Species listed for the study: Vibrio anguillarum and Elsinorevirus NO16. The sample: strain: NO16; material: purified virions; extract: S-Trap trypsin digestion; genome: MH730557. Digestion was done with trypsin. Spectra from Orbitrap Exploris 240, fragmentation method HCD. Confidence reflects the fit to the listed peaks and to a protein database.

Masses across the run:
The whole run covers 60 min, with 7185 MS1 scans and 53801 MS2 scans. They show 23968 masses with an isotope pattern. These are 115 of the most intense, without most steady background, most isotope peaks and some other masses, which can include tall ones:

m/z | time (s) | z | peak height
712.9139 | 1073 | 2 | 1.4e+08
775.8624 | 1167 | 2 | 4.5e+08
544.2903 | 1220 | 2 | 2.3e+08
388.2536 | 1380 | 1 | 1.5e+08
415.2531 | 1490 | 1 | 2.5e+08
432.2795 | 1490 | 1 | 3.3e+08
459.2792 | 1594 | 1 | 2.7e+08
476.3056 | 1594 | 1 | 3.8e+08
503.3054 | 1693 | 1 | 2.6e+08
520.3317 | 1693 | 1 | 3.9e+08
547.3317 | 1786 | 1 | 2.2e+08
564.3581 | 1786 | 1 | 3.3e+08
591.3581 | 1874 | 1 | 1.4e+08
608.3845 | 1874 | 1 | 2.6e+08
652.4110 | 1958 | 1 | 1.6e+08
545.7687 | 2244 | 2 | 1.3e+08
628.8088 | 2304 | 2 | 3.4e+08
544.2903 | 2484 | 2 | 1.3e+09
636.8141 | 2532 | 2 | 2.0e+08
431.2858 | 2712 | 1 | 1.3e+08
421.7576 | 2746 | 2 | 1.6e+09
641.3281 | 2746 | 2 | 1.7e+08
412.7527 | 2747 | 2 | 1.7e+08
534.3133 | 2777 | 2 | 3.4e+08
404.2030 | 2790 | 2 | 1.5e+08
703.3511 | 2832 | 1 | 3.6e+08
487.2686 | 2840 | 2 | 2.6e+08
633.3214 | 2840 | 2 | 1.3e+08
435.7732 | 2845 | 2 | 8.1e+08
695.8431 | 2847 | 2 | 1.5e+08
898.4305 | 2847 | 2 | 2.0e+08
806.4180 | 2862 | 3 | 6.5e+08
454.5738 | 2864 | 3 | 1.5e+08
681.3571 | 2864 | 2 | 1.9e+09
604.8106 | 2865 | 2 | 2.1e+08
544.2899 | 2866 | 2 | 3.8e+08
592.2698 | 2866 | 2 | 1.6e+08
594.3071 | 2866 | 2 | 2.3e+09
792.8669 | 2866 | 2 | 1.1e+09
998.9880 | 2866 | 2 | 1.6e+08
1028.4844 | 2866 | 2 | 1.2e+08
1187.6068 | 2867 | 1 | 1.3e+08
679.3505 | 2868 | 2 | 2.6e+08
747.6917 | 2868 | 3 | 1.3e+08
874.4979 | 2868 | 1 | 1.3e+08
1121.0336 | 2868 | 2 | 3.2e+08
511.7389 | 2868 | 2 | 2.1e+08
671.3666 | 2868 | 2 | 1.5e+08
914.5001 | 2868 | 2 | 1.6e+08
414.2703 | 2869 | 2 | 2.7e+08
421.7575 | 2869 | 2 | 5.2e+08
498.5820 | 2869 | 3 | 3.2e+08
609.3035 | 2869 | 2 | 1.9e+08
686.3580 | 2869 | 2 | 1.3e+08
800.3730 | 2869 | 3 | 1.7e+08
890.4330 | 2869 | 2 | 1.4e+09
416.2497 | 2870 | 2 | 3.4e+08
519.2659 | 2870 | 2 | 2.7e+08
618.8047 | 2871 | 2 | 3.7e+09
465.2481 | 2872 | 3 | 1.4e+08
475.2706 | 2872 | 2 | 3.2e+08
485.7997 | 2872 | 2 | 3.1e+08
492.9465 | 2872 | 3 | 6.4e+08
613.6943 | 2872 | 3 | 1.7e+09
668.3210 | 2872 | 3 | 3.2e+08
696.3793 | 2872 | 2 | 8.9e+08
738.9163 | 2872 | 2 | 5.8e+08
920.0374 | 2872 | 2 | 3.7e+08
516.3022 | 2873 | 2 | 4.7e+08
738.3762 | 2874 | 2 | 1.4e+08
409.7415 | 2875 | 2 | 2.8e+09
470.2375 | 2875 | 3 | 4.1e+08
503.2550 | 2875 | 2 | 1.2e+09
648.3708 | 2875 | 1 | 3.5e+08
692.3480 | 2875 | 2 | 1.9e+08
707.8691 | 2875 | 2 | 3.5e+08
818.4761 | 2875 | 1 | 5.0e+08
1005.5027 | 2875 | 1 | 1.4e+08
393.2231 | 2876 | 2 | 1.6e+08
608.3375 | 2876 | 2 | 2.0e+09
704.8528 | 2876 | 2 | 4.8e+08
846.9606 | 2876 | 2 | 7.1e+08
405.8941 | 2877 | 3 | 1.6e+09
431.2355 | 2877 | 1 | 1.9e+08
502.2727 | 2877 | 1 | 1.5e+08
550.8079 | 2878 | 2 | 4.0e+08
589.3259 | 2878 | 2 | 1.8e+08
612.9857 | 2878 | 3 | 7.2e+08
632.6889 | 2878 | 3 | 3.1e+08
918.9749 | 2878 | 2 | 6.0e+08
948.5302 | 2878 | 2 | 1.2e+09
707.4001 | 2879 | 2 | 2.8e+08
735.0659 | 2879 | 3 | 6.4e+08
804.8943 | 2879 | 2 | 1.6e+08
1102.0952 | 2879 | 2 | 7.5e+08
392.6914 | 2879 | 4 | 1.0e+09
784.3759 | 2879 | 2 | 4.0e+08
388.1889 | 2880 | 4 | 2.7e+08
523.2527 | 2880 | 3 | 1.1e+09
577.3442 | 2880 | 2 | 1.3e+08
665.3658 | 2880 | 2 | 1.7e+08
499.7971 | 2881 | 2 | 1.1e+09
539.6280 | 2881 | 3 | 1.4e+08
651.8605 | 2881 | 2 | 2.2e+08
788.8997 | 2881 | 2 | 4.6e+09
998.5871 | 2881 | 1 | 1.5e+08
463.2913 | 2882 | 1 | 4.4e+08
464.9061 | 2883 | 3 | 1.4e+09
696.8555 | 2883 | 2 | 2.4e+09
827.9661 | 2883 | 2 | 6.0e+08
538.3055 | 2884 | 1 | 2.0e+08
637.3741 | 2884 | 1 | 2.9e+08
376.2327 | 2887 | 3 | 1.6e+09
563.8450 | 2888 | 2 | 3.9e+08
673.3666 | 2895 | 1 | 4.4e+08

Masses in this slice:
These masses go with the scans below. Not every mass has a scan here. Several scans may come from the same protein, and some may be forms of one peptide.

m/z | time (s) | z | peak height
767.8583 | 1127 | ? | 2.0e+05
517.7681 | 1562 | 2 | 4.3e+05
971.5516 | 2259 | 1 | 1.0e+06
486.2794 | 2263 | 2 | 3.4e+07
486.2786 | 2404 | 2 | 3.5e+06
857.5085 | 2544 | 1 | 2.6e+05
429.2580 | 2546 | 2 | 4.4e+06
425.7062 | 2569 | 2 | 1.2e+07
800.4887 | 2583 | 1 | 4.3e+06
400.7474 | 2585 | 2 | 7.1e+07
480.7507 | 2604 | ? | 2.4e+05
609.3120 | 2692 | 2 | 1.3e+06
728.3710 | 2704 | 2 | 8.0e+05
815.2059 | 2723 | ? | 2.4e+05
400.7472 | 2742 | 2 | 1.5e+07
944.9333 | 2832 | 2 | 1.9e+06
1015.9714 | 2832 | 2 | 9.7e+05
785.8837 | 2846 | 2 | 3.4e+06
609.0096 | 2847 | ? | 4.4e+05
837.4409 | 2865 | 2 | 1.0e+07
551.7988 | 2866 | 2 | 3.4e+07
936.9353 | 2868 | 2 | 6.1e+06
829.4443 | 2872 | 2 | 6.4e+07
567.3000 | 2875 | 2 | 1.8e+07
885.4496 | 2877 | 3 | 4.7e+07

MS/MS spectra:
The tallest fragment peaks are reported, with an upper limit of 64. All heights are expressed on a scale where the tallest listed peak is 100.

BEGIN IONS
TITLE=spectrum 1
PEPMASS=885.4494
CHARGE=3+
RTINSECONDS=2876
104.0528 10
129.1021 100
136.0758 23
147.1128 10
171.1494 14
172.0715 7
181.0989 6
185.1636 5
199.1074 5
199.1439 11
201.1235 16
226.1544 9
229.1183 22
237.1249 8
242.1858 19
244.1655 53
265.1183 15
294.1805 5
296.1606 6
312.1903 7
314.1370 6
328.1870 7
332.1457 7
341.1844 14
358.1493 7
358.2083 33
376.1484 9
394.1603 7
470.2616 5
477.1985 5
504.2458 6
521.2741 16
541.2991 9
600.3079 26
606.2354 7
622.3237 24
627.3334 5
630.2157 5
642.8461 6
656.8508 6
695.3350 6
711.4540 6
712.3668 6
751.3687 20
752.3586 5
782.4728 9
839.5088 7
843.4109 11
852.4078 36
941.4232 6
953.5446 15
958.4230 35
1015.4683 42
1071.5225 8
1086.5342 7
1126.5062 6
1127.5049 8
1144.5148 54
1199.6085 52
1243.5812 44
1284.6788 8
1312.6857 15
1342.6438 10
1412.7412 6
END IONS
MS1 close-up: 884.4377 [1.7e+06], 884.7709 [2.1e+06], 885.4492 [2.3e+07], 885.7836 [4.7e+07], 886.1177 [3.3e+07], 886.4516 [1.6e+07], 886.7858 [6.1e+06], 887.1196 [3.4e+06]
Best match: LKPTLSAAGNMDIVVEYTETYNPK
Estimated confidence: high, 99%
Competing matches: nothing close
Source protein: Viral coat protein P2 N-terminal domain-containing protein (EAY07_15855, A0AAW4ARE3)
Peak identities:
m/z 147.1128: y1 +K
m/z 244.1655: y2 +P
m/z 358.2083: y3 +N
m/z 521.2741: y4 +Y
m/z 622.3237: y5 +T
m/z 751.3687: y6 +E
m/z 852.4078: y7 +T
m/z 1015.4683: y8 +Y
m/z 1144.5148: y9 +E
m/z 1243.5812: y10 +V
m/z 1342.6438: y11 +V
m/z 242.1858: b2 +LK
m/z 782.4728: b8
m/z 839.5088: b9 +G
m/z 953.5446: b10 +N
m/z 1199.6085: b12 +MD
m/z 600.3079: b12++
m/z 1312.6857: b13 +I
m/z 656.8508: b13++
m/z 129.1021: y1-H2O
m/z 226.1544: y2-H2O
m/z 341.1844: y3-NH3
m/z 504.2458: y4-NH3
m/z 1126.5062: y9-H2O
m/z 1127.5049: y9-NH3
m/z 312.1903: b6-NH3++
m/z 171.1494: internal VV-CO
m/z 172.0715: internal GN
m/z 181.0989: internal PT-H2O
m/z 199.1074: internal PT
m/z 199.1439: internal VV
m/z 201.1235: internal LS
m/z 229.1183: internal DI
m/z 237.1249: internal YT-CO
m/z 265.1183: internal YT
m/z 314.1370: internal TET-H2O
m/z 328.1870: internal DIV
m/z 332.1457: internal TET
m/z 376.1484: internal EYT-H2O
m/z 394.1603: internal EYT
m/z 470.2616: internal PTLSA
m/z 541.2991: internal PTLSAA
m/z 104.0528: Imm-M
m/z 136.0758: Imm-Y

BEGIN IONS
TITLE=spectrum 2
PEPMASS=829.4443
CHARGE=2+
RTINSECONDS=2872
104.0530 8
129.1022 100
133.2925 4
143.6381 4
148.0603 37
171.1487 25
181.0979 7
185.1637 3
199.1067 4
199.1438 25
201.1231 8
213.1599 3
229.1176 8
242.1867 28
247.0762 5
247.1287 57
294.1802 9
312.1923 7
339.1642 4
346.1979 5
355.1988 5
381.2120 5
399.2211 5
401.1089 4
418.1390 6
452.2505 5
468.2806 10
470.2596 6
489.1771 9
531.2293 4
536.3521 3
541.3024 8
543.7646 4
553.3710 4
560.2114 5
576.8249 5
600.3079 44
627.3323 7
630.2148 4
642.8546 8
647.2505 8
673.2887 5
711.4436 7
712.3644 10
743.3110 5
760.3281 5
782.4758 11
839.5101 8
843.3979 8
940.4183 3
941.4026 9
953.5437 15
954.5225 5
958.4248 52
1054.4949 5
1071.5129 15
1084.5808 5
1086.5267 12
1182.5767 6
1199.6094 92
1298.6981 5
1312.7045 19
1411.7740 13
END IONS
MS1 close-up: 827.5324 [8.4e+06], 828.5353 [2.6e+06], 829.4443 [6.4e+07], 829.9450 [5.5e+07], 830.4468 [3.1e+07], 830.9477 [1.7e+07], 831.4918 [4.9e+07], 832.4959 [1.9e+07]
Compared with scan 1, the neutral mass is about 996.45 Da lighter. Shared peaks include scan 1's b2, b8, b10, b12, b12++ and b13. Shifted by that mass: scan 1's y9 to 148.0603 (y1 here), y10 to 247.1287 (y2 here), y11 to 346.1979 (y3 here).
Best match: LKPTLSAAGNMDIVVE
Estimated confidence: high, 99%
Competing matches: nothing close
Source protein: Viral coat protein P2 N-terminal domain-containing protein (EAY07_15855, A0AAW4ARE3)
Peak identities:
m/z 148.0603: y1 +E
m/z 247.1287: y2 +V
m/z 346.1979: y3 +V
m/z 242.1867: b2 +LK
m/z 553.3710: b5 +PTL
m/z 711.4436: b7 +SA
m/z 782.4758: b8 +A
m/z 953.5437: b10 +GN
m/z 1084.5808: b11 +M
m/z 1199.6094: b12 +D
m/z 600.3079: b12++
m/z 1312.7045: b13 +I
m/z 1411.7740: b14 +V
m/z 229.1176: y2-H2O
m/z 1182.5767: b12-NH3
m/z 171.1487: internal VV-CO
m/z 181.0979: internal PT-H2O
m/z 185.1637: internal IV-CO
m/z 199.1067: internal PT
m/z 199.1438: internal VV
m/z 201.1231: internal LS
m/z 213.1599: internal IV
m/z 247.0762: internal MD
m/z 294.1802: internal PTL-H2O
m/z 312.1923: internal PTL
m/z 399.2211: internal PTLS
m/z 418.1390: internal GNMD
m/z 470.2596: internal PTLSA
m/z 541.3024: internal PTLSAA
m/z 104.0530: Imm-M

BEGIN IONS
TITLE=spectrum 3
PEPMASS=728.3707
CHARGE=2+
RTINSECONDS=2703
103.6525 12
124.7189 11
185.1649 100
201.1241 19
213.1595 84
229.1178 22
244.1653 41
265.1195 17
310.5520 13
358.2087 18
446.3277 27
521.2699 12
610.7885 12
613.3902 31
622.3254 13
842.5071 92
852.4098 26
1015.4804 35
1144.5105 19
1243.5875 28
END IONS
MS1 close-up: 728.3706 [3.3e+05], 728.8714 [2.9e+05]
Compared with scan 1, the neutral mass is about 1198.60 Da lighter. Shared peaks include scan 1's y2, y3, y4, y5, y7, y8, y9 and y10.
Best match: IVVEYTETYNPK
Estimated confidence: high, 99%
Competing matches: nothing close
Source protein: Viral coat protein P2 N-terminal domain-containing protein (EAY07_15855, A0AAW4ARE3)
Peak identities:
m/z 244.1653: y2 +PK
m/z 358.2087: y3 +N
m/z 521.2699: y4 +Y
m/z 622.3254: y5 +T
m/z 852.4098: y7 +TE
m/z 1015.4804: y8 +Y
m/z 1144.5105: y9 +E
m/z 1243.5875: y10 +V
m/z 213.1595: b2 +IV
m/z 185.1649: a2
m/z 201.1241: internal VE-CO
m/z 229.1178: internal VE
m/z 265.1195: internal YT

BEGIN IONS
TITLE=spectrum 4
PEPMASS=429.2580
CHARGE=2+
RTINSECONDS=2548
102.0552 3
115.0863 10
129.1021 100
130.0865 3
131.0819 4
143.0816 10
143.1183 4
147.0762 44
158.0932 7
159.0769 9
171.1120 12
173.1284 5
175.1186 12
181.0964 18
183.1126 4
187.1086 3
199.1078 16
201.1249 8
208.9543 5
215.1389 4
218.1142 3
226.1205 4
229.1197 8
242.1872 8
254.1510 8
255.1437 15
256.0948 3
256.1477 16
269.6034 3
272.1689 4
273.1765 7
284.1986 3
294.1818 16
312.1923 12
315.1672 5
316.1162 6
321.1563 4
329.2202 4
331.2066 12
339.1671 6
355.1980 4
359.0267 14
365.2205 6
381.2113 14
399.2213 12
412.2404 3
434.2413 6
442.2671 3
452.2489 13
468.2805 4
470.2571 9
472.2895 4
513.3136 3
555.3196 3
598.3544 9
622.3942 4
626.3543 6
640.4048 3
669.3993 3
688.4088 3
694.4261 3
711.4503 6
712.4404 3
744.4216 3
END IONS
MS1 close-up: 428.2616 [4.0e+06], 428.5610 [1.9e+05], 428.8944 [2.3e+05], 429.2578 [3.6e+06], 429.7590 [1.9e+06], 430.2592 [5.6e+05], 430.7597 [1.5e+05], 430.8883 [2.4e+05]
Best match: LKPTLSAAG
Estimated confidence: fairly high, 95%
Competing matches: nothing close
Source protein: Viral coat protein P2 N-terminal domain-containing protein (EAY07_15855, A0AAW4ARE3)
Peak identities:
m/z 147.0762: y2 +AG
m/z 218.1142: y3 +A
m/z 744.4216: y8
m/z 242.1872: b2 +LK
m/z 640.4048: b6
m/z 711.4503: b7 +A
m/z 622.3942: b6-H2O
m/z 312.1923: b6-NH3++
m/z 694.4261: b7-NH3

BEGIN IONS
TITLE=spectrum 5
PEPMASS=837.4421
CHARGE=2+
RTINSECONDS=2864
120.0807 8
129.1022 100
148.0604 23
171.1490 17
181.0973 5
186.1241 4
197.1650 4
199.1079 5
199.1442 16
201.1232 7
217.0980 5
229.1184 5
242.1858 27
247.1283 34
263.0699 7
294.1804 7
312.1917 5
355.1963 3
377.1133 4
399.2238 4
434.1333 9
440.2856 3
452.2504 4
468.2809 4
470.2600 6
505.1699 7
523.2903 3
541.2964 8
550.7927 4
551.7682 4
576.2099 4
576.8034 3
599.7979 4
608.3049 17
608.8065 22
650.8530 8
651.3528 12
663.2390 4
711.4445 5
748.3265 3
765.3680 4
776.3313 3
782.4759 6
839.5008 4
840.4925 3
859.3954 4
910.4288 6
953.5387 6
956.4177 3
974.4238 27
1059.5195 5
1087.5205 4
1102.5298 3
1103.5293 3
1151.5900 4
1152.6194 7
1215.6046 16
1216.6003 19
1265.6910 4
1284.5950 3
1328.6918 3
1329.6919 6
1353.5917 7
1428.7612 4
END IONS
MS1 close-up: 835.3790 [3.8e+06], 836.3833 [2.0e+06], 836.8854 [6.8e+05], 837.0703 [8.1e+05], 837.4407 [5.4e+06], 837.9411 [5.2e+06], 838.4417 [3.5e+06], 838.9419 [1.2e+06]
Against scan 2, the neutral mass is about 16.00 Da heavier. Recurring here: scan 2's b2, b7, b8, b10, y1 and y2. Moved by the same mass, divided by the ion's charge: that scan's b12 to 1215.6046, b12++ to 608.3049, b13 to 1328.6918.
Best match: LKPTLSAAGNM(ox)DIVVE
Estimated confidence: high, 99%
Competing matches: nothing close
Source protein: Viral coat protein P2 N-terminal domain-containing protein (EAY07_15855, A0AAW4ARE3)
Peak identities:
m/z 148.0604: y1 +E
m/z 247.1283: y2 +V
m/z 242.1858: b2 +LK
m/z 440.2856: b4 +PT
m/z 711.4445: b7 +LSA
m/z 782.4759: b8 +A
m/z 839.5008: b9 +G
m/z 953.5387: b10 +N
m/z 550.7927: b11++ +M(ox)
m/z 1215.6046: b12 +D
m/z 608.3049: b12++
m/z 1328.6918: b13 +I
m/z 229.1184: y2-H2O
m/z 599.7979: b12-NH3++
m/z 294.1804: internal PTL-H2O
m/z 312.1917: internal PTL
m/z 377.1133: internal NM(ox)D
m/z 399.2238: internal PTLS
m/z 434.1333: internal GNM(ox)D
m/z 470.2600: internal PTLSA
m/z 541.2964: internal PTLSAA
m/z 608.8065: b12++ isotope
m/z 1216.6003: b12 isotope

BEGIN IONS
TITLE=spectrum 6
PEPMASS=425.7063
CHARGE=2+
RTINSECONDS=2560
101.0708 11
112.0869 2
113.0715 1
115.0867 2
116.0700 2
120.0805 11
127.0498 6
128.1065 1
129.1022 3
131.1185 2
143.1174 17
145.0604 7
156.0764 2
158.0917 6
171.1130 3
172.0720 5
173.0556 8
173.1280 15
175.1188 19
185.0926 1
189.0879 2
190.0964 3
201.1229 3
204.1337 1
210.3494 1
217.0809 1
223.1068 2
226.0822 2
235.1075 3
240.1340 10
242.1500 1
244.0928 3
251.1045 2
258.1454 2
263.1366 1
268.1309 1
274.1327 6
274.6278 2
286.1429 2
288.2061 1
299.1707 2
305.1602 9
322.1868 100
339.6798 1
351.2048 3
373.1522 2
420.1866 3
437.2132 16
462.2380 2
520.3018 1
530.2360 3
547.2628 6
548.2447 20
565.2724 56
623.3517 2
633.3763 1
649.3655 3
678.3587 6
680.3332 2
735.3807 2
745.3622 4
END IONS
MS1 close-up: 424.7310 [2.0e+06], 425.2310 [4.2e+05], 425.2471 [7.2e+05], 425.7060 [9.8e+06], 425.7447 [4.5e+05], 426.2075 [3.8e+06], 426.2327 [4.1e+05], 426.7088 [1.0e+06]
Best match: DGIQDFR
Estimated confidence: high, 99%
Competing matches: nothing close
Source protein: Viral coat protein P2 N-terminal domain-containing protein (EAY07_15855, A0AAW4ARE3)
Peak identities:
m/z 175.1188: y1 +R
m/z 322.1868: y2 +F
m/z 437.2132: y3 +D
m/z 565.2724: y4 +Q
m/z 678.3587: y5 +I
m/z 339.6798: y5++
m/z 735.3807: y6 +G
m/z 173.0556: b2 +DG
m/z 286.1429: b3 +I
m/z 158.0917: y1-NH3
m/z 305.1602: y2-NH3
m/z 420.1866: y3-NH3
m/z 547.2628: y4-H2O
m/z 548.2447: y4-NH3
m/z 274.1327: y4-H2O++
m/z 274.6278: y4-NH3++
m/z 268.1309: b3-H2O
m/z 145.0604: a2
m/z 258.1454: a3
m/z 143.1174: internal GI-CO
m/z 171.1130: internal GI
m/z 242.1500: internal IQ
m/z 244.0928: internal QD
m/z 299.1707: internal GIQ
m/z 101.0708: Imm-Q
m/z 112.0869: Imm-R-NH3
m/z 120.0805: Imm-F

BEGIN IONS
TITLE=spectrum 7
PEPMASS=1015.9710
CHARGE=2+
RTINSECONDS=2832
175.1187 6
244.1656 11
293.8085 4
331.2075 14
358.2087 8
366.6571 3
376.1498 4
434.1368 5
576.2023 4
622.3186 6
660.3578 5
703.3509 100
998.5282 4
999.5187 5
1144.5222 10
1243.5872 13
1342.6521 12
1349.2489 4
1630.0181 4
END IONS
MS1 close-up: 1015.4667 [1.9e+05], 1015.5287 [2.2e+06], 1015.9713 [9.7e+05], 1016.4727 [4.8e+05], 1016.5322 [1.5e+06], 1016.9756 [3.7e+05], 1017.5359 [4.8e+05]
Against scan 3, this peptide measures about 575.20 Da heavier. Shared peaks include that scan's y2, y3, y5, y9 and y10.
Best match: AAGNM(ox)DIVVEYTETYNPK
Estimated confidence: fairly high, 90%
Competing matches: nothing close
Source protein: Viral coat protein P2 N-terminal domain-containing protein (EAY07_15855, A0AAW4ARE3)
Peak identities:
m/z 244.1656: y2 +PK
m/z 358.2087: y3 +N
m/z 622.3186: y5 +TY
m/z 1144.5222: y9
m/z 1243.5872: y10 +V
m/z 1342.6521: y11 +V
m/z 576.2023: b6
m/z 434.1368: internal GNM(ox)D

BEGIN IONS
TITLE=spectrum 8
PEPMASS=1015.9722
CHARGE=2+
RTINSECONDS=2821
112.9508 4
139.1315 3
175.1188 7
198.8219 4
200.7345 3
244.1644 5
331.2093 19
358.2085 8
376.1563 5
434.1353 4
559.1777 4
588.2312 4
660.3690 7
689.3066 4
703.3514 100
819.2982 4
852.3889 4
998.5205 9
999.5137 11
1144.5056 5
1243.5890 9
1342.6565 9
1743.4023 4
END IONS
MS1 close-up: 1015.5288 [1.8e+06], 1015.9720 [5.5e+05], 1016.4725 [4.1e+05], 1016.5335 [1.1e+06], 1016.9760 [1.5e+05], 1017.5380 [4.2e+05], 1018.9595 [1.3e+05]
Same precursor as scan 7 and at about the same time. Recurring here: scan 7's y2, y3, y9, y10 and y11.
Best match: AAGNM(ox)DIVVEYTETYNPK
Estimated confidence: fairly high, 90%
Competing matches: nothing close
Source protein: Viral coat protein P2 N-terminal domain-containing protein (EAY07_15855, A0AAW4ARE3)
Peak identities:
m/z 244.1644: y2 +PK
m/z 358.2085: y3 +N
m/z 1144.5056: y9
m/z 1243.5890: y10 +V
m/z 1342.6565: y11 +V
m/z 559.1777: b6-NH3

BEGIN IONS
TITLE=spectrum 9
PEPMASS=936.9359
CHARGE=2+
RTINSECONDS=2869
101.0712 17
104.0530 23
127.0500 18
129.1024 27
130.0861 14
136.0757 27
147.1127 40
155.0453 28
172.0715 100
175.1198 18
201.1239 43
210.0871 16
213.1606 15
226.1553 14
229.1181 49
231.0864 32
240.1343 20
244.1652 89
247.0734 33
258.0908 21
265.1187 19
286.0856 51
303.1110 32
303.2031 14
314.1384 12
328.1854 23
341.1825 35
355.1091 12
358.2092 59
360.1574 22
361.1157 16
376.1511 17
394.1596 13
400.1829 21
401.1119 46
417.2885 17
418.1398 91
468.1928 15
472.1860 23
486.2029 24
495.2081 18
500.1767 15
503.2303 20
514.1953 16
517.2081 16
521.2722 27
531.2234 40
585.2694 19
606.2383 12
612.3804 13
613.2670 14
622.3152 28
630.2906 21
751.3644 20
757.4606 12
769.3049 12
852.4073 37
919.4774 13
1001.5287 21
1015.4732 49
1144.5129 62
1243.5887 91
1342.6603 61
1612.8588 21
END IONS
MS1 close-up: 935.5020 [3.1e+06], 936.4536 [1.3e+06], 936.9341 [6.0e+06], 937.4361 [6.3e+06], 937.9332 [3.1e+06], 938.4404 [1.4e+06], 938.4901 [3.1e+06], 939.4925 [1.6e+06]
Relative to scan 3, this peptide measures about 417.13 Da heavier. The peaks in common include scan 3's y2, y3, y4, y5, y7, y8, y9 and y10. Shifted by that mass: scan 3's b2 to 630.2906 (b6 here).
Best match: GNMDIVVEYTETYNPK
Estimated confidence: high, 99%
Competing matches: nothing close
Source protein: Viral coat protein P2 N-terminal domain-containing protein (EAY07_15855, A0AAW4ARE3)
Peak identities:
m/z 147.1127: y1 +K
m/z 244.1652: y2 +P
m/z 358.2092: y3 +N
m/z 521.2722: y4 +Y
m/z 622.3152: y5 +T
m/z 751.3644: y6 +E
m/z 852.4073: y7 +T
m/z 1015.4732: y8 +Y
m/z 1144.5129: y9 +E
m/z 1243.5887: y10 +V
m/z 1342.6603: y11 +V
m/z 172.0715: b2 +GN
m/z 303.1110: b3 +M
m/z 418.1398: b4 +D
m/z 531.2234: b5 +I
m/z 630.2906: b6 +V
m/z 129.1024: y1-H2O
m/z 130.0861: y1-NH3
m/z 226.1553: y2-H2O
m/z 341.1825: y3-NH3
m/z 155.0453: b2-NH3
m/z 286.0856: b3-NH3
m/z 401.1119: b4-NH3
m/z 514.1953: b5-NH3
m/z 613.2670: b6-NH3
m/z 503.2303: a5
m/z 201.1239: internal DI-CO
m/z 213.1606: internal IV
m/z 229.1181: internal DI
m/z 247.0734: internal MD
m/z 265.1187: internal YT
m/z 328.1854: internal DIV
m/z 360.1574: internal MDI
m/z 361.1157: internal NMD
m/z 376.1511: internal EYT-H2O
m/z 394.1596: internal EYT
m/z 495.2081: internal YTET
m/z 104.0530: Imm-M
m/z 136.0757: Imm-Y

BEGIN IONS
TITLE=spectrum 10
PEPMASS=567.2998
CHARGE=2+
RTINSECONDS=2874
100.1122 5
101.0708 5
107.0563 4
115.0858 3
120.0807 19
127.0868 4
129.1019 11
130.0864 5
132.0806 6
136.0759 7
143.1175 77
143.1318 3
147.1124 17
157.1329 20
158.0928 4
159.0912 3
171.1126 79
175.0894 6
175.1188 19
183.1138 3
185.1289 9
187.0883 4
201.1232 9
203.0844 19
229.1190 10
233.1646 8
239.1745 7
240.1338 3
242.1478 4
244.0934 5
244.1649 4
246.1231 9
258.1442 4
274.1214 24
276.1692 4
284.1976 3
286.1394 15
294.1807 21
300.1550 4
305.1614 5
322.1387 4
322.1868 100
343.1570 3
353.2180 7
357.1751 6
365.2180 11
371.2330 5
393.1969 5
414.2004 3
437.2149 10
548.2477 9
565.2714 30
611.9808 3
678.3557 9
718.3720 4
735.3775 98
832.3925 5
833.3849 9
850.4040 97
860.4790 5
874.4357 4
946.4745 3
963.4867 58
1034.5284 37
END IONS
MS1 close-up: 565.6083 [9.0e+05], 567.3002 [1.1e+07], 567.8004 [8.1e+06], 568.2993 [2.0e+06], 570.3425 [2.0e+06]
Compared with scan 6, the neutral mass is about 283.19 Da heavier. Shared peaks include that scan's y1, y2, y3, y4, y5 and y6.
Best match: VALDGIQDFR
Estimated confidence: high, 99%
Competing matches: nothing close
Source protein: Viral coat protein P2 N-terminal domain-containing protein (EAY07_15855, A0AAW4ARE3)
Peak identities:
m/z 175.1188: y1 +R
m/z 322.1868: y2 +F
m/z 437.2149: y3 +D
m/z 565.2714: y4 +Q
m/z 678.3557: y5 +I
m/z 735.3775: y6 +G
m/z 850.4040: y7 +D
m/z 963.4867: y8 +L
m/z 1034.5284: y9 +A
m/z 171.1126: b2 +VA
m/z 284.1976: b3 +L
m/z 158.0928: y1-NH3
m/z 305.1614: y2-NH3
m/z 548.2477: y4-NH3
m/z 832.3925: y7-H2O
m/z 833.3849: y7-NH3
m/z 143.1175: a2
m/z 157.1329: internal AL-CO
m/z 185.1289: internal AL
m/z 201.1232: internal LD-CO
m/z 229.1190: internal LD
m/z 242.1478: internal IQ
m/z 244.0934: internal QD
m/z 286.1394: internal LDG
m/z 300.1550: internal ALD
m/z 357.1751: internal IQD
m/z 414.2004: internal DGIQ
m/z 101.0708: Imm-Q
m/z 120.0807: Imm-F

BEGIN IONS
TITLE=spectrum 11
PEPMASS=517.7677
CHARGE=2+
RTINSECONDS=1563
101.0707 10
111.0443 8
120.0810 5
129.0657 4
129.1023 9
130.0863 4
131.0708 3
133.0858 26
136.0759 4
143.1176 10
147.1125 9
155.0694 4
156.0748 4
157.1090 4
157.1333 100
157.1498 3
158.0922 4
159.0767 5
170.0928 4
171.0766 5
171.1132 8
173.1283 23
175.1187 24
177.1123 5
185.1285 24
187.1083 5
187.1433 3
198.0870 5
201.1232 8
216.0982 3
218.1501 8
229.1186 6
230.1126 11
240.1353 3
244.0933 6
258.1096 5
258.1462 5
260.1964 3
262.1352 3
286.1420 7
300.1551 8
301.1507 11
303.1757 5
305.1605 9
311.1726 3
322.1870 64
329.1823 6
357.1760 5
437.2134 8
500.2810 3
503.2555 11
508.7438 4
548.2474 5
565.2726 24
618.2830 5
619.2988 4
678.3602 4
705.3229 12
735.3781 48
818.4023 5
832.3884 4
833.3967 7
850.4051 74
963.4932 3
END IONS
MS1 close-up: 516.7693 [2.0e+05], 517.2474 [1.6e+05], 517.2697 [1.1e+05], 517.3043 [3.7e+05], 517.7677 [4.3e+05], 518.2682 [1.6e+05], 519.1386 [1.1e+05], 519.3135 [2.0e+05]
Compared with scan 10, this peptide measures about 99.06 Da lighter. Shared peaks include that scan's y1, y2, y3, y4, y5, y6, y7 and y8. Moved by the same mass: that scan's b3 to 185.1285 (b2 here).
Best match: ALDGIQDFR
Estimated confidence: high, 99%
Competing matches: nothing close
Source protein: Viral coat protein P2 N-terminal domain-containing protein (EAY07_15855, A0AAW4ARE3)
Peak identities:
m/z 175.1187: y1 +R
m/z 322.1870: y2 +F
m/z 437.2134: y3 +D
m/z 565.2726: y4 +Q
m/z 678.3602: y5 +I
m/z 735.3781: y6 +G
m/z 850.4051: y7 +D
m/z 963.4932: y8 +L
m/z 185.1285: b2 +AL
m/z 300.1551: b3 +D
m/z 357.1760: b4 +G
m/z 157.1090: y1-H2O
m/z 158.0922: y1-NH3
m/z 305.1605: y2-NH3
m/z 548.2474: y4-NH3
m/z 832.3884: y7-H2O
m/z 157.1333: a2
m/z 329.1823: a4
m/z 143.1176: internal GI-CO
m/z 171.1132: internal GI
m/z 201.1232: internal LD-CO
m/z 216.0982: internal QD-CO
m/z 229.1186: internal LD
m/z 244.0933: internal QD
m/z 286.1420: internal LDG
m/z 101.0707: Imm-Q
m/z 120.0810: Imm-F

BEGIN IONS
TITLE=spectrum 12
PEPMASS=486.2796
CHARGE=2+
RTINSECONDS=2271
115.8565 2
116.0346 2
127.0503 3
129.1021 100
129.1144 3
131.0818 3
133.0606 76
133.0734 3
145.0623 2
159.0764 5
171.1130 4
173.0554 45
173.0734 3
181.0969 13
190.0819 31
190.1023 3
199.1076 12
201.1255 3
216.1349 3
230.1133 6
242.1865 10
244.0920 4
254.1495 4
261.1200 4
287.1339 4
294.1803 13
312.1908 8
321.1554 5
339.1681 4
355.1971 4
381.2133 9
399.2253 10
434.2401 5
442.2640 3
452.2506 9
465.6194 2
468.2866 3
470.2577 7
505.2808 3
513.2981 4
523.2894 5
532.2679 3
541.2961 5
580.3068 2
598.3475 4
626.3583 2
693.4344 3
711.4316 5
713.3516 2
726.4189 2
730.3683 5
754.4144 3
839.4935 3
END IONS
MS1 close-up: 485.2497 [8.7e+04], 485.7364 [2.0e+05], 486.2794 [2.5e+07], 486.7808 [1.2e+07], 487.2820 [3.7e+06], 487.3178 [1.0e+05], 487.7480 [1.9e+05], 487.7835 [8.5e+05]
Against scan 5, the neutral mass is about 702.32 Da lighter. The peaks in common include that scan's b2, b7 and b9.
Best match: LKPTLSAAGN
Estimated confidence: high, 98%
Competing matches: nothing close
Source protein: Viral coat protein P2 N-terminal domain-containing protein (EAY07_15855, A0AAW4ARE3)
Peak identities:
m/z 133.0606: y1 +N
m/z 190.0819: y2 +G
m/z 261.1200: y3 +A
m/z 532.2679: y6 +LSA
m/z 730.3683: y8 +PT
m/z 242.1865: b2 +LK
m/z 711.4316: b7
m/z 839.4935: b9 +AG
m/z 116.0346: y1-NH3
m/z 173.0554: y2-NH3
m/z 244.0920: y3-NH3
m/z 713.3516: y8-NH3
m/z 312.1908: b6-NH3++
m/z 693.4344: b7-H2O
m/z 131.0818: internal SA-CO
m/z 159.0764: internal SA
m/z 171.1130: internal PT-CO
m/z 181.0969: internal PT-H2O
m/z 199.1076: internal PT
m/z 230.1133: internal SAA
m/z 287.1339: internal SAAG
m/z 399.2253: internal PTLS
m/z 470.2577: internal PTLSA
m/z 541.2961: internal PTLSAA

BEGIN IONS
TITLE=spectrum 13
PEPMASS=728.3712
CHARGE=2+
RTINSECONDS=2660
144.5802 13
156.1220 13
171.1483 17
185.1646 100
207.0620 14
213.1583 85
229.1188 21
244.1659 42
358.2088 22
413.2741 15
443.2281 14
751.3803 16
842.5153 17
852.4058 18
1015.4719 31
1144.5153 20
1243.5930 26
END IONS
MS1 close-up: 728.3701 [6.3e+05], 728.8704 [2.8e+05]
Same precursor as scan 3. The peaks in common include that scan's b2, y2, y3, y7, y8, y9 and y10.
Best match: IVVEYTETYNPK
Estimated confidence: high, 99%
Competing matches: nothing close
Source protein: Viral coat protein P2 N-terminal domain-containing protein (EAY07_15855, A0AAW4ARE3)
Peak identities:
m/z 244.1659: y2 +PK
m/z 358.2088: y3 +N
m/z 852.4058: y7
m/z 1015.4719: y8 +Y
m/z 1144.5153: y9 +E
m/z 1243.5930: y10 +V
m/z 213.1583: b2 +IV
m/z 185.1646: a2
m/z 229.1188: internal VE

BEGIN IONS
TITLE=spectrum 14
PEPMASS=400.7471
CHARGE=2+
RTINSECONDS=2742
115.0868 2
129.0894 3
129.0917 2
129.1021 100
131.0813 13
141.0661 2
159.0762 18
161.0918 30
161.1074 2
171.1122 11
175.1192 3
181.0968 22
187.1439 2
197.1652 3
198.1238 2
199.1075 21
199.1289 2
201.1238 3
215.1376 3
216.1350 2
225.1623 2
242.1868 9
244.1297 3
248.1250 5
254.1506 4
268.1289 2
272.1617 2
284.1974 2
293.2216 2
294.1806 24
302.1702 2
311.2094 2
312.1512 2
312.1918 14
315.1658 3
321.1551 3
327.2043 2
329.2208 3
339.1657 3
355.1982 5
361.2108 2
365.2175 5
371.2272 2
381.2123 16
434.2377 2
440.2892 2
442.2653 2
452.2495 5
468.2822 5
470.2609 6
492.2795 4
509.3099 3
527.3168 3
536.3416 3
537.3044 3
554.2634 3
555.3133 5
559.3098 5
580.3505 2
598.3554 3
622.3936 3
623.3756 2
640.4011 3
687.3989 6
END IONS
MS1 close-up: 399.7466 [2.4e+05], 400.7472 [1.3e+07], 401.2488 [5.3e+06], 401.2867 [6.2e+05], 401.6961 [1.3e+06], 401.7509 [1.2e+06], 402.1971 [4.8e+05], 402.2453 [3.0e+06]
Against scan 4, this peptide measures about 57.02 Da lighter. Shared peaks include scan 4's b2 and b6. Moved by the same mass: that scan's y3 to 161.0918 (y2 here), y8 to 687.3989 (y7 here).
Best match: LKPTLSAA
Estimated confidence: fairly high, 95%
Competing matches: nothing close
Source protein: Viral coat protein P2 N-terminal domain-containing protein (EAY07_15855, A0AAW4ARE3)
Peak identities:
m/z 161.0918: y2 +AA
m/z 248.1250: y3 +S
m/z 361.2108: y4 +L
m/z 559.3098: y6 +PT
m/z 687.3989: y7 +K
m/z 242.1868: b2 +LK
m/z 440.2892: b4 +PT
m/z 640.4011: b6 +LS
m/z 225.1623: b2-NH3
m/z 536.3416: b5-NH3
m/z 622.3936: b6-H2O
m/z 623.3756: b6-NH3
m/z 312.1918: b6-NH3++

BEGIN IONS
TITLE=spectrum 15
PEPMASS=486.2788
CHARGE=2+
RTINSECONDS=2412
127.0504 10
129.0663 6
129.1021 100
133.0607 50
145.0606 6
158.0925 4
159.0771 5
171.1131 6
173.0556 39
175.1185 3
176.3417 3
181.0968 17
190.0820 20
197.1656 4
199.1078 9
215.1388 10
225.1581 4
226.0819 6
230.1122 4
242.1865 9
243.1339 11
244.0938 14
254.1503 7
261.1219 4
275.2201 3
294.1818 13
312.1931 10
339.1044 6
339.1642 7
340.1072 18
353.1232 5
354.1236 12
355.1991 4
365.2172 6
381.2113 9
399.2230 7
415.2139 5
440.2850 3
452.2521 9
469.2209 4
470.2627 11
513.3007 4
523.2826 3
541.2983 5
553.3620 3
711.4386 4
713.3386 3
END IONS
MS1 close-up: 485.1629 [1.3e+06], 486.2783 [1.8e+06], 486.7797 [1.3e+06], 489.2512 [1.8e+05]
Same precursor as scan 12, but 2 min later. The peaks in common include scan 12's b2, b7, y1, y2 and y3.
Best match: LKPTLSAAGN
Estimated confidence: high, 99%
Competing matches: nothing close
Source protein: Viral coat protein P2 N-terminal domain-containing protein (EAY07_15855, A0AAW4ARE3)
Peak identities:
m/z 133.0607: y1 +N
m/z 190.0820: y2 +G
m/z 261.1219: y3 +A
m/z 242.1865: b2 +LK
m/z 440.2850: b4 +PT
m/z 553.3620: b5 +L
m/z 711.4386: b7 +SA
m/z 173.0556: y2-NH3
m/z 244.0938: y3-NH3
m/z 713.3386: y8-NH3
m/z 225.1581: b2-NH3
m/z 312.1931: b6-NH3++
m/z 230.1122: internal SAA
m/z 399.2230: internal PTLS
m/z 470.2627: internal PTLSA
m/z 541.2983: internal PTLSAA

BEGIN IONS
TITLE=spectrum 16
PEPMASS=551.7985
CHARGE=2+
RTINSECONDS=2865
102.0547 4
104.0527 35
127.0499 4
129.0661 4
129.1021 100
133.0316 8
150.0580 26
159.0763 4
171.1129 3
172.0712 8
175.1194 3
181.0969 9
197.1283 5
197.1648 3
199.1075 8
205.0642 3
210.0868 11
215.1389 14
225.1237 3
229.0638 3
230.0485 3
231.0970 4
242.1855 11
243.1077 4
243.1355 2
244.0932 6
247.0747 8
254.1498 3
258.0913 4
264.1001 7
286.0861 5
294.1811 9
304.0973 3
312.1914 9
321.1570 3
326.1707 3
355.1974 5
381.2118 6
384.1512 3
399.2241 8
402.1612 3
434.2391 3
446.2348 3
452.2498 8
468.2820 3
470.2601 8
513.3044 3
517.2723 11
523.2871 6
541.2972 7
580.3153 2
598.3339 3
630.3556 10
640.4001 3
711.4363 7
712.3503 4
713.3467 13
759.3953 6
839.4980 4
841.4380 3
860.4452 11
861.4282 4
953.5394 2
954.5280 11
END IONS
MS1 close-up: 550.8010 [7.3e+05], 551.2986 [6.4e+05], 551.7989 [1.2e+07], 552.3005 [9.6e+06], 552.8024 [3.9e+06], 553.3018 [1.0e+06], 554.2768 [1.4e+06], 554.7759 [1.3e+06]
Against scan 12, this peptide measures about 131.04 Da heavier. Recurring here: that scan's b2, b7 and b9. Moved by the same mass: scan 12's y1 to 264.1001 (y2 here).
Best match: LKPTLSAAGNM
Estimated confidence: high, 99%
Competing matches: nothing close
Source protein: Viral coat protein P2 N-terminal domain-containing protein (EAY07_15855, A0AAW4ARE3)
Peak identities:
m/z 150.0580: y1 +M
m/z 264.1001: y2 +N
m/z 242.1855: b2 +LK
m/z 640.4001: b6
m/z 711.4363: b7 +A
m/z 839.4980: b9 +AG
m/z 953.5394: b10 +N
m/z 247.0747: y2-NH3
m/z 304.0973: y3-NH3
m/z 312.1914: b6-NH3++
m/z 243.1077: internal AGN
m/z 399.2241: internal PTLS
m/z 470.2601: internal PTLSA
m/z 541.2972: internal PTLSAA
m/z 104.0527: Imm-M

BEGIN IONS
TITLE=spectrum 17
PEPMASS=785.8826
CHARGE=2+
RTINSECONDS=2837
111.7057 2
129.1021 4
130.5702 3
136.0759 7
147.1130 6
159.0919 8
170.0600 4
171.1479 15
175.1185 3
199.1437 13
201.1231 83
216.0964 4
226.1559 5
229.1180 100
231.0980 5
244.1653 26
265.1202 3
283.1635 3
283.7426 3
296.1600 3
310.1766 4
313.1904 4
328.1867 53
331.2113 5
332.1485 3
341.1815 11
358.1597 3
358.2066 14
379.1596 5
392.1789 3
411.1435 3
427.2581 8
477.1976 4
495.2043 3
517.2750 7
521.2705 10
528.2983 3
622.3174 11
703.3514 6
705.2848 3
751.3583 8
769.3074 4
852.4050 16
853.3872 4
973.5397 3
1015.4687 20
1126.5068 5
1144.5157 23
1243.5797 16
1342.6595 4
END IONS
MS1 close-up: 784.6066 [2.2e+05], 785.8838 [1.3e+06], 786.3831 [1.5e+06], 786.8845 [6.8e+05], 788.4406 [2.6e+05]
Compared with scan 13, the neutral mass is about 115.02 Da heavier. Recurring here: scan 13's y2, y3, y7, y8, y9 and y10. Shifted by that mass: that scan's b2 to 328.1867 (b3 here).
Best match: DIVVEYTETYNPK
Estimated confidence: high, 99%
Competing matches: nothing close
Source protein: Viral coat protein P2 N-terminal domain-containing protein (EAY07_15855, A0AAW4ARE3)
Peak identities:
m/z 147.1130: y1 +K
m/z 244.1653: y2 +P
m/z 358.2066: y3 +N
m/z 521.2705: y4 +Y
m/z 622.3174: y5 +T
m/z 751.3583: y6 +E
m/z 852.4050: y7 +T
m/z 1015.4687: y8 +Y
m/z 1144.5157: y9 +E
m/z 1243.5797: y10 +V
m/z 1342.6595: y11 +V
m/z 229.1180: b2 +DI
m/z 328.1867: b3 +V
m/z 427.2581: b4 +V
m/z 129.1021: y1-H2O
m/z 226.1559: y2-H2O
m/z 341.1815: y3-NH3
m/z 1126.5068: y9-H2O
m/z 310.1766: b3-H2O
m/z 201.1231: a2
m/z 171.1479: internal VV-CO
m/z 199.1437: internal VV
m/z 231.0980: internal TE
m/z 265.1202: internal YT
m/z 379.1596: internal TYN
m/z 392.1789: internal VEY
m/z 495.2043: internal YTET
m/z 136.0759: Imm-Y

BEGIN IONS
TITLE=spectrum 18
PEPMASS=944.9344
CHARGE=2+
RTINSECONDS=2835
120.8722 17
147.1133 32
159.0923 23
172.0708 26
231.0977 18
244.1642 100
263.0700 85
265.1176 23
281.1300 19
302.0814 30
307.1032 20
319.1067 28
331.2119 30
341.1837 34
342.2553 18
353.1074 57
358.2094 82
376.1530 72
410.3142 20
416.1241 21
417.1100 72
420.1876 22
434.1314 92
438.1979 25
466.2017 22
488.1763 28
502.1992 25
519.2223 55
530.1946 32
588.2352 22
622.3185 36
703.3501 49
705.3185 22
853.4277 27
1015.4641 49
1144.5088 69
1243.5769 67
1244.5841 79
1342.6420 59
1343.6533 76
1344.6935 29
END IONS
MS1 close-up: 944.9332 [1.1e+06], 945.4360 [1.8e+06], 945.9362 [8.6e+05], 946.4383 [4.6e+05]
Compared with scan 9, the neutral mass is about 16.00 Da heavier. Recurring here: scan 9's y1, y2, y3, y5, y8, y9, y10 and y11. Moved by the same mass: scan 9's b3 to 319.1067, b4 to 434.1314.
Best match: GNM(ox)DIVVEYTETYNPK
Estimated confidence: high, 99%
Competing matches: nothing close
Source protein: Viral coat protein P2 N-terminal domain-containing protein (EAY07_15855, A0AAW4ARE3)
Peak identities:
m/z 147.1133: y1 +K
m/z 244.1642: y2 +P
m/z 358.2094: y3 +N
m/z 622.3185: y5 +TY
m/z 1015.4641: y8 +YTE
m/z 1144.5088: y9 +E
m/z 1243.5769: y10 +V
m/z 1342.6420: y11 +V
m/z 172.0708: b2 +GN
m/z 319.1067: b3 +M(ox)
m/z 434.1314: b4 +D
m/z 341.1837: y3-NH3
m/z 302.0814: b3-NH3
m/z 416.1241: b4-H2O
m/z 417.1100: b4-NH3
m/z 530.1946: b5-NH3
m/z 231.0977: internal TE
m/z 263.0700: internal M(ox)D
m/z 265.1176: internal YT
m/z 376.1530: internal M(ox)DI
m/z 1244.5841: y10 isotope
m/z 1343.6533: y11 isotope

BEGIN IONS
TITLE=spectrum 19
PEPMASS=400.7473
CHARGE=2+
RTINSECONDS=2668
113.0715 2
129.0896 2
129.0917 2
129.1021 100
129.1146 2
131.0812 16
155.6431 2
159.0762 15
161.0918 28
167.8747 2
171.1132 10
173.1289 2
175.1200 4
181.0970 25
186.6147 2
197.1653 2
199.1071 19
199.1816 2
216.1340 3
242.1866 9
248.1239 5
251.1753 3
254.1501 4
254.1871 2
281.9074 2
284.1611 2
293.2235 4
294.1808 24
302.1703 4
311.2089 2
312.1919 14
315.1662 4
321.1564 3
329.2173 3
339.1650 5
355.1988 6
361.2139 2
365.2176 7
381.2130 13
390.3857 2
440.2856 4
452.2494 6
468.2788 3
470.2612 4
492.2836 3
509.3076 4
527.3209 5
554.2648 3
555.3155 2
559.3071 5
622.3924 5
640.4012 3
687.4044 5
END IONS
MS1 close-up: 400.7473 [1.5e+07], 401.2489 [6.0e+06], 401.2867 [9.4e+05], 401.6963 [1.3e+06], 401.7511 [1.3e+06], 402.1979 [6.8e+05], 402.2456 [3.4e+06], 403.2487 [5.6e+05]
Same precursor as scan 14. Recurring here: that scan's b2, b4, b6, y2, y3, y6 and y7.
Best match: LKPTLSAA
Estimated confidence: high, 98%
Competing matches: nothing close
Source protein: Viral coat protein P2 N-terminal domain-containing protein (EAY07_15855, A0AAW4ARE3)
Peak identities:
m/z 161.0918: y2 +AA
m/z 248.1239: y3 +S
m/z 559.3071: y6 +PTL
m/z 687.4044: y7 +K
m/z 242.1866: b2 +LK
m/z 440.2856: b4 +PT
m/z 640.4012: b6 +LS
m/z 622.3924: b6-H2O
m/z 312.1919: b6-NH3++

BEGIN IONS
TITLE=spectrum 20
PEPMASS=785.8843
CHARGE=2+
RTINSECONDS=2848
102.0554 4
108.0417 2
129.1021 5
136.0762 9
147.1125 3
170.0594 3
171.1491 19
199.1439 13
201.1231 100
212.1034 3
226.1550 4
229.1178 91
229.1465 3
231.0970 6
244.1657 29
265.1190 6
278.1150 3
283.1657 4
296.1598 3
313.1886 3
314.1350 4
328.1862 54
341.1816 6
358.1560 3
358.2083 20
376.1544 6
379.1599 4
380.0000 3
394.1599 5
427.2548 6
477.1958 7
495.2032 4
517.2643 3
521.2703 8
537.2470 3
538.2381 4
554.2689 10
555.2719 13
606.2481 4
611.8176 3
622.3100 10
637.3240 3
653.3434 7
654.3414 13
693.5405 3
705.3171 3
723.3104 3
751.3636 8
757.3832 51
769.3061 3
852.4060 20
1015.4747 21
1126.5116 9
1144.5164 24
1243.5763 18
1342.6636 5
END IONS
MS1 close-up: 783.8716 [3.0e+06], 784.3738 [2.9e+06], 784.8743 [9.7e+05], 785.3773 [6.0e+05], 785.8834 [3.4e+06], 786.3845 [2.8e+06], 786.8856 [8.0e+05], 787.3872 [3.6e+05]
Same precursor as scan 17 and at about the same time. Recurring here: scan 17's y3, y4, y6, y7, y8, y9, y10 and y11.
Best match: DIVVEYTETYNPK
Estimated confidence: high, 99%
Competing matches: nothing close
Source protein: Viral coat protein P2 N-terminal domain-containing protein (EAY07_15855, A0AAW4ARE3)
Peak identities:
m/z 147.1125: y1 +K
m/z 244.1657: y2 +P
m/z 358.2083: y3 +N
m/z 521.2703: y4 +Y
m/z 751.3636: y6 +ET
m/z 852.4060: y7 +T
m/z 1015.4747: y8 +Y
m/z 1144.5164: y9 +E
m/z 1243.5763: y10 +V
m/z 1342.6636: y11 +V
m/z 229.1178: b2 +DI
m/z 328.1862: b3 +V
m/z 427.2548: b4 +V
m/z 129.1021: y1-H2O
m/z 226.1550: y2-H2O
m/z 341.1816: y3-NH3
m/z 1126.5116: y9-H2O
m/z 201.1231: a2
m/z 171.1491: internal VV-CO
m/z 199.1439: internal VV
m/z 212.1034: internal NP
m/z 231.0970: internal TE
m/z 265.1190: internal YT
m/z 278.1150: internal YN
m/z 379.1599: internal TYN
m/z 394.1599: internal EYT
m/z 102.0554: Imm-E
m/z 136.0762: Imm-Y

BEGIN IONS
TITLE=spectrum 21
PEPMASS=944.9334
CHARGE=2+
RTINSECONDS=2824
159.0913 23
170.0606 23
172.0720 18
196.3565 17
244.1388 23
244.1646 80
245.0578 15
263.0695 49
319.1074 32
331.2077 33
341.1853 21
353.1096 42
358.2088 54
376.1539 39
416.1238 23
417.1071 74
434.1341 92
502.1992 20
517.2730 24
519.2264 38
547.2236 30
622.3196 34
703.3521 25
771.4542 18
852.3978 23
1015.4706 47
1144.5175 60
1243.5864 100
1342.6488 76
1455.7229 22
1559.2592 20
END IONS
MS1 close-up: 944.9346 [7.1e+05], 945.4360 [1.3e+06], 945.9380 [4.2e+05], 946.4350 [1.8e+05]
The same precursor as scan 18 and at about the same time. The peaks in common include that scan's b4, y2, y3, y5, y8, y9, y10 and y11.
Best match: GNM(ox)DIVVEYTETYNPK
Estimated confidence: high, 99%
Competing matches: nothing close
Source protein: Viral coat protein P2 N-terminal domain-containing protein (EAY07_15855, A0AAW4ARE3)
Peak identities:
m/z 244.1646: y2 +PK
m/z 358.2088: y3 +N
m/z 622.3196: y5 +TY
m/z 1015.4706: y8 +YTE
m/z 1144.5175: y9 +E
m/z 1243.5864: y10 +V
m/z 1342.6488: y11 +V
m/z 1455.7229: y12 +I
m/z 172.0720: b2 +GN
m/z 319.1074: b3 +M(ox)
m/z 434.1341: b4 +D
m/z 547.2236: b5 +I
m/z 341.1853: y3-NH3
m/z 416.1238: b4-H2O
m/z 417.1071: b4-NH3
m/z 519.2264: a5
m/z 263.0695: internal M(ox)D
m/z 376.1539: internal M(ox)DI

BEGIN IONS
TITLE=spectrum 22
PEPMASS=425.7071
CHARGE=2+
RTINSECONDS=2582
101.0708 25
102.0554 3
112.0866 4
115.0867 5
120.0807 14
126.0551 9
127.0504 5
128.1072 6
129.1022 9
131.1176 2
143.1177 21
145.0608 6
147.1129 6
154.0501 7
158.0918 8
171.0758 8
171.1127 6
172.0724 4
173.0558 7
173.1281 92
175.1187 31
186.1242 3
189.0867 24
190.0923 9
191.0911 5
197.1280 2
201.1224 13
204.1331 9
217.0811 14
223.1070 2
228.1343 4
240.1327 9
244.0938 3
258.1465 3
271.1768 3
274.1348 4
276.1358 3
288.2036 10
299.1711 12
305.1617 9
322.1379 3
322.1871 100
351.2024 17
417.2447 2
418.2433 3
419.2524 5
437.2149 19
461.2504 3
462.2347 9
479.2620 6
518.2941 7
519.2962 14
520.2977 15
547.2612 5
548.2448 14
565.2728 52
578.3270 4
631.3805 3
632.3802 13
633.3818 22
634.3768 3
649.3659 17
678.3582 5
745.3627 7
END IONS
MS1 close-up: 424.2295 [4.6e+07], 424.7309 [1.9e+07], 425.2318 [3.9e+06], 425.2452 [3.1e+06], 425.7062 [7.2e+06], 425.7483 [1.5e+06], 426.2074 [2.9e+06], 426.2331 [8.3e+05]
Same precursor as scan 6 and at about the same time. Shared peaks include that scan's b2, y1, y2, y3, y4 and y5.
Best match: DGIQDFR
Estimated confidence: high, 99%
Competing matches: nothing close
Source protein: Viral coat protein P2 N-terminal domain-containing protein (EAY07_15855, A0AAW4ARE3)
Peak identities:
m/z 175.1187: y1 +R
m/z 322.1871: y2 +F
m/z 437.2149: y3 +D
m/z 565.2728: y4 +Q
m/z 678.3582: y5 +I
m/z 173.0558: b2 +DG
m/z 158.0918: y1-NH3
m/z 305.1617: y2-NH3
m/z 547.2612: y4-H2O
m/z 548.2448: y4-NH3
m/z 274.1348: y4-H2O++
m/z 145.0608: a2
m/z 258.1465: a3
m/z 299.1711: internal GIQ
m/z 101.0708: Imm-Q
m/z 112.0866: Imm-R-NH3
m/z 120.0807: Imm-F

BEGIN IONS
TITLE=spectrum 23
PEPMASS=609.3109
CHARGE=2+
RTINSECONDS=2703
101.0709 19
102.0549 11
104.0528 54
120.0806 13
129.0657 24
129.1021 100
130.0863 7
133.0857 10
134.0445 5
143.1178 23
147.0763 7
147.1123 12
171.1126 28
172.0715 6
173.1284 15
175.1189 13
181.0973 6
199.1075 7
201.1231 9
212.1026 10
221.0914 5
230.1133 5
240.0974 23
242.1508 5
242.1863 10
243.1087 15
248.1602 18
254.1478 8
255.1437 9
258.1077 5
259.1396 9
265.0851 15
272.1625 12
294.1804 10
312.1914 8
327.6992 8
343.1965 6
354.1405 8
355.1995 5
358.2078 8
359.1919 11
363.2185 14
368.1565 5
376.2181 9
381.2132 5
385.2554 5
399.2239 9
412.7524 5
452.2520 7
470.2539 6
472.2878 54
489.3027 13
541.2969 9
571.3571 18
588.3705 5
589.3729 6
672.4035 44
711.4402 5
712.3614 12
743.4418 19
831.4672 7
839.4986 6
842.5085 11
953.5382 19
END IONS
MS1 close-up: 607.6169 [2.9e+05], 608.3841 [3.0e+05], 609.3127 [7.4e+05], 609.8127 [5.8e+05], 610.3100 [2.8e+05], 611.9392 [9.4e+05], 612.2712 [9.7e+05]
Compared with scan 16, the neutral mass is about 115.02 Da heavier. Recurring here: that scan's b2, b7, b9 and b10. Shifted by that mass: scan 16's y1 to 265.0851 (y2 here).
Best match: LKPTLSAAGNMD
Estimated confidence: medium, 65%
Competing matches: nothing close
Source protein: Viral coat protein P2 N-terminal domain-containing protein (EAY07_15855, A0AAW4ARE3), if the peptide is right
Peak identities:
m/z 134.0445: y1 +D
m/z 265.0851: y2 +M
m/z 242.1863: b2 +LK
m/z 711.4402: b7
m/z 839.4986: b9 +AG
m/z 953.5382: b10 +N
m/z 312.1914: b6-NH3++
m/z 104.0528: Imm-M

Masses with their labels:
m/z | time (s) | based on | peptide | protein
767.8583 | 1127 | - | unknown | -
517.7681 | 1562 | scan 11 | ALDGIQDFR | Viral coat protein P2 N-terminal domain-containing protein (A0AAW4ARE3)
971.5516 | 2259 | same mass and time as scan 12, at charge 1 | LKPTLSAAGN | Viral coat protein P2 N-terminal domain-containing protein (A0AAW4ARE3)
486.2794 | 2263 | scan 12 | LKPTLSAAGN | Viral coat protein P2 N-terminal domain-containing protein (A0AAW4ARE3)
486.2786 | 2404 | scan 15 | LKPTLSAAGN | Viral coat protein P2 N-terminal domain-containing protein (A0AAW4ARE3)
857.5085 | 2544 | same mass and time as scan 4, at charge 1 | LKPTLSAAG | Viral coat protein P2 N-terminal domain-containing protein (A0AAW4ARE3)
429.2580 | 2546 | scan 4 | LKPTLSAAG | Viral coat protein P2 N-terminal domain-containing protein (A0AAW4ARE3)
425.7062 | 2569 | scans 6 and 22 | DGIQDFR | Viral coat protein P2 N-terminal domain-containing protein (A0AAW4ARE3)
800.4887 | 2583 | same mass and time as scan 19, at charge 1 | LKPTLSAA | Viral coat protein P2 N-terminal domain-containing protein (A0AAW4ARE3)
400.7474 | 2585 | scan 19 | LKPTLSAA | Viral coat protein P2 N-terminal domain-containing protein (A0AAW4ARE3)
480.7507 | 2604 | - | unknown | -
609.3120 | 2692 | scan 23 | LKPTLSAAGNMD (uncertain) | Viral coat protein P2 N-terminal domain-containing protein (A0AAW4ARE3), if the peptide is right
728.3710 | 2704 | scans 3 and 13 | IVVEYTETYNPK | Viral coat protein P2 N-terminal domain-containing protein (A0AAW4ARE3)
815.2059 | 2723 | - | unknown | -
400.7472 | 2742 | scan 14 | LKPTLSAA | Viral coat protein P2 N-terminal domain-containing protein (A0AAW4ARE3)
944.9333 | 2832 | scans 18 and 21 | GNM(ox)DIVVEYTETYNPK | Viral coat protein P2 N-terminal domain-containing protein (A0AAW4ARE3)
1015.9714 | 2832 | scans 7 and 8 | AAGNM(ox)DIVVEYTETYNPK | Viral coat protein P2 N-terminal domain-containing protein (A0AAW4ARE3)
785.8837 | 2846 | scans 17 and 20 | DIVVEYTETYNPK | Viral coat protein P2 N-terminal domain-containing protein (A0AAW4ARE3)
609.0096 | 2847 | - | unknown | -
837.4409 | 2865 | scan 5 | LKPTLSAAGNM(ox)DIVVE | Viral coat protein P2 N-terminal domain-containing protein (A0AAW4ARE3)
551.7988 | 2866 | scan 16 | LKPTLSAAGNM | Viral coat protein P2 N-terminal domain-containing protein (A0AAW4ARE3)
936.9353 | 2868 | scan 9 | GNMDIVVEYTETYNPK | Viral coat protein P2 N-terminal domain-containing protein (A0AAW4ARE3)
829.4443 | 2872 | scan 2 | LKPTLSAAGNMDIVVE | Viral coat protein P2 N-terminal domain-containing protein (A0AAW4ARE3)
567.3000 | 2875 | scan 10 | VALDGIQDFR | Viral coat protein P2 N-terminal domain-containing protein (A0AAW4ARE3)
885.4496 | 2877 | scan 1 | LKPTLSAAGNMDIVVEYTETYNPK | Viral coat protein P2 N-terminal domain-containing protein (A0AAW4ARE3)

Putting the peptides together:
- Scans 1, 2, 3, 4, 5, 6, 7, 8, 9, 10, 11, 12, 13, 14, 15, 16, 17, 18, 19, 20, 21 and 22: 13 peptides of Viral coat protein P2 N-terminal domain-containing protein (EAY07_15855, A0AAW4ARE3). These scans cover residues 231-264 of its 265 residues. Scan 23 may belong here too.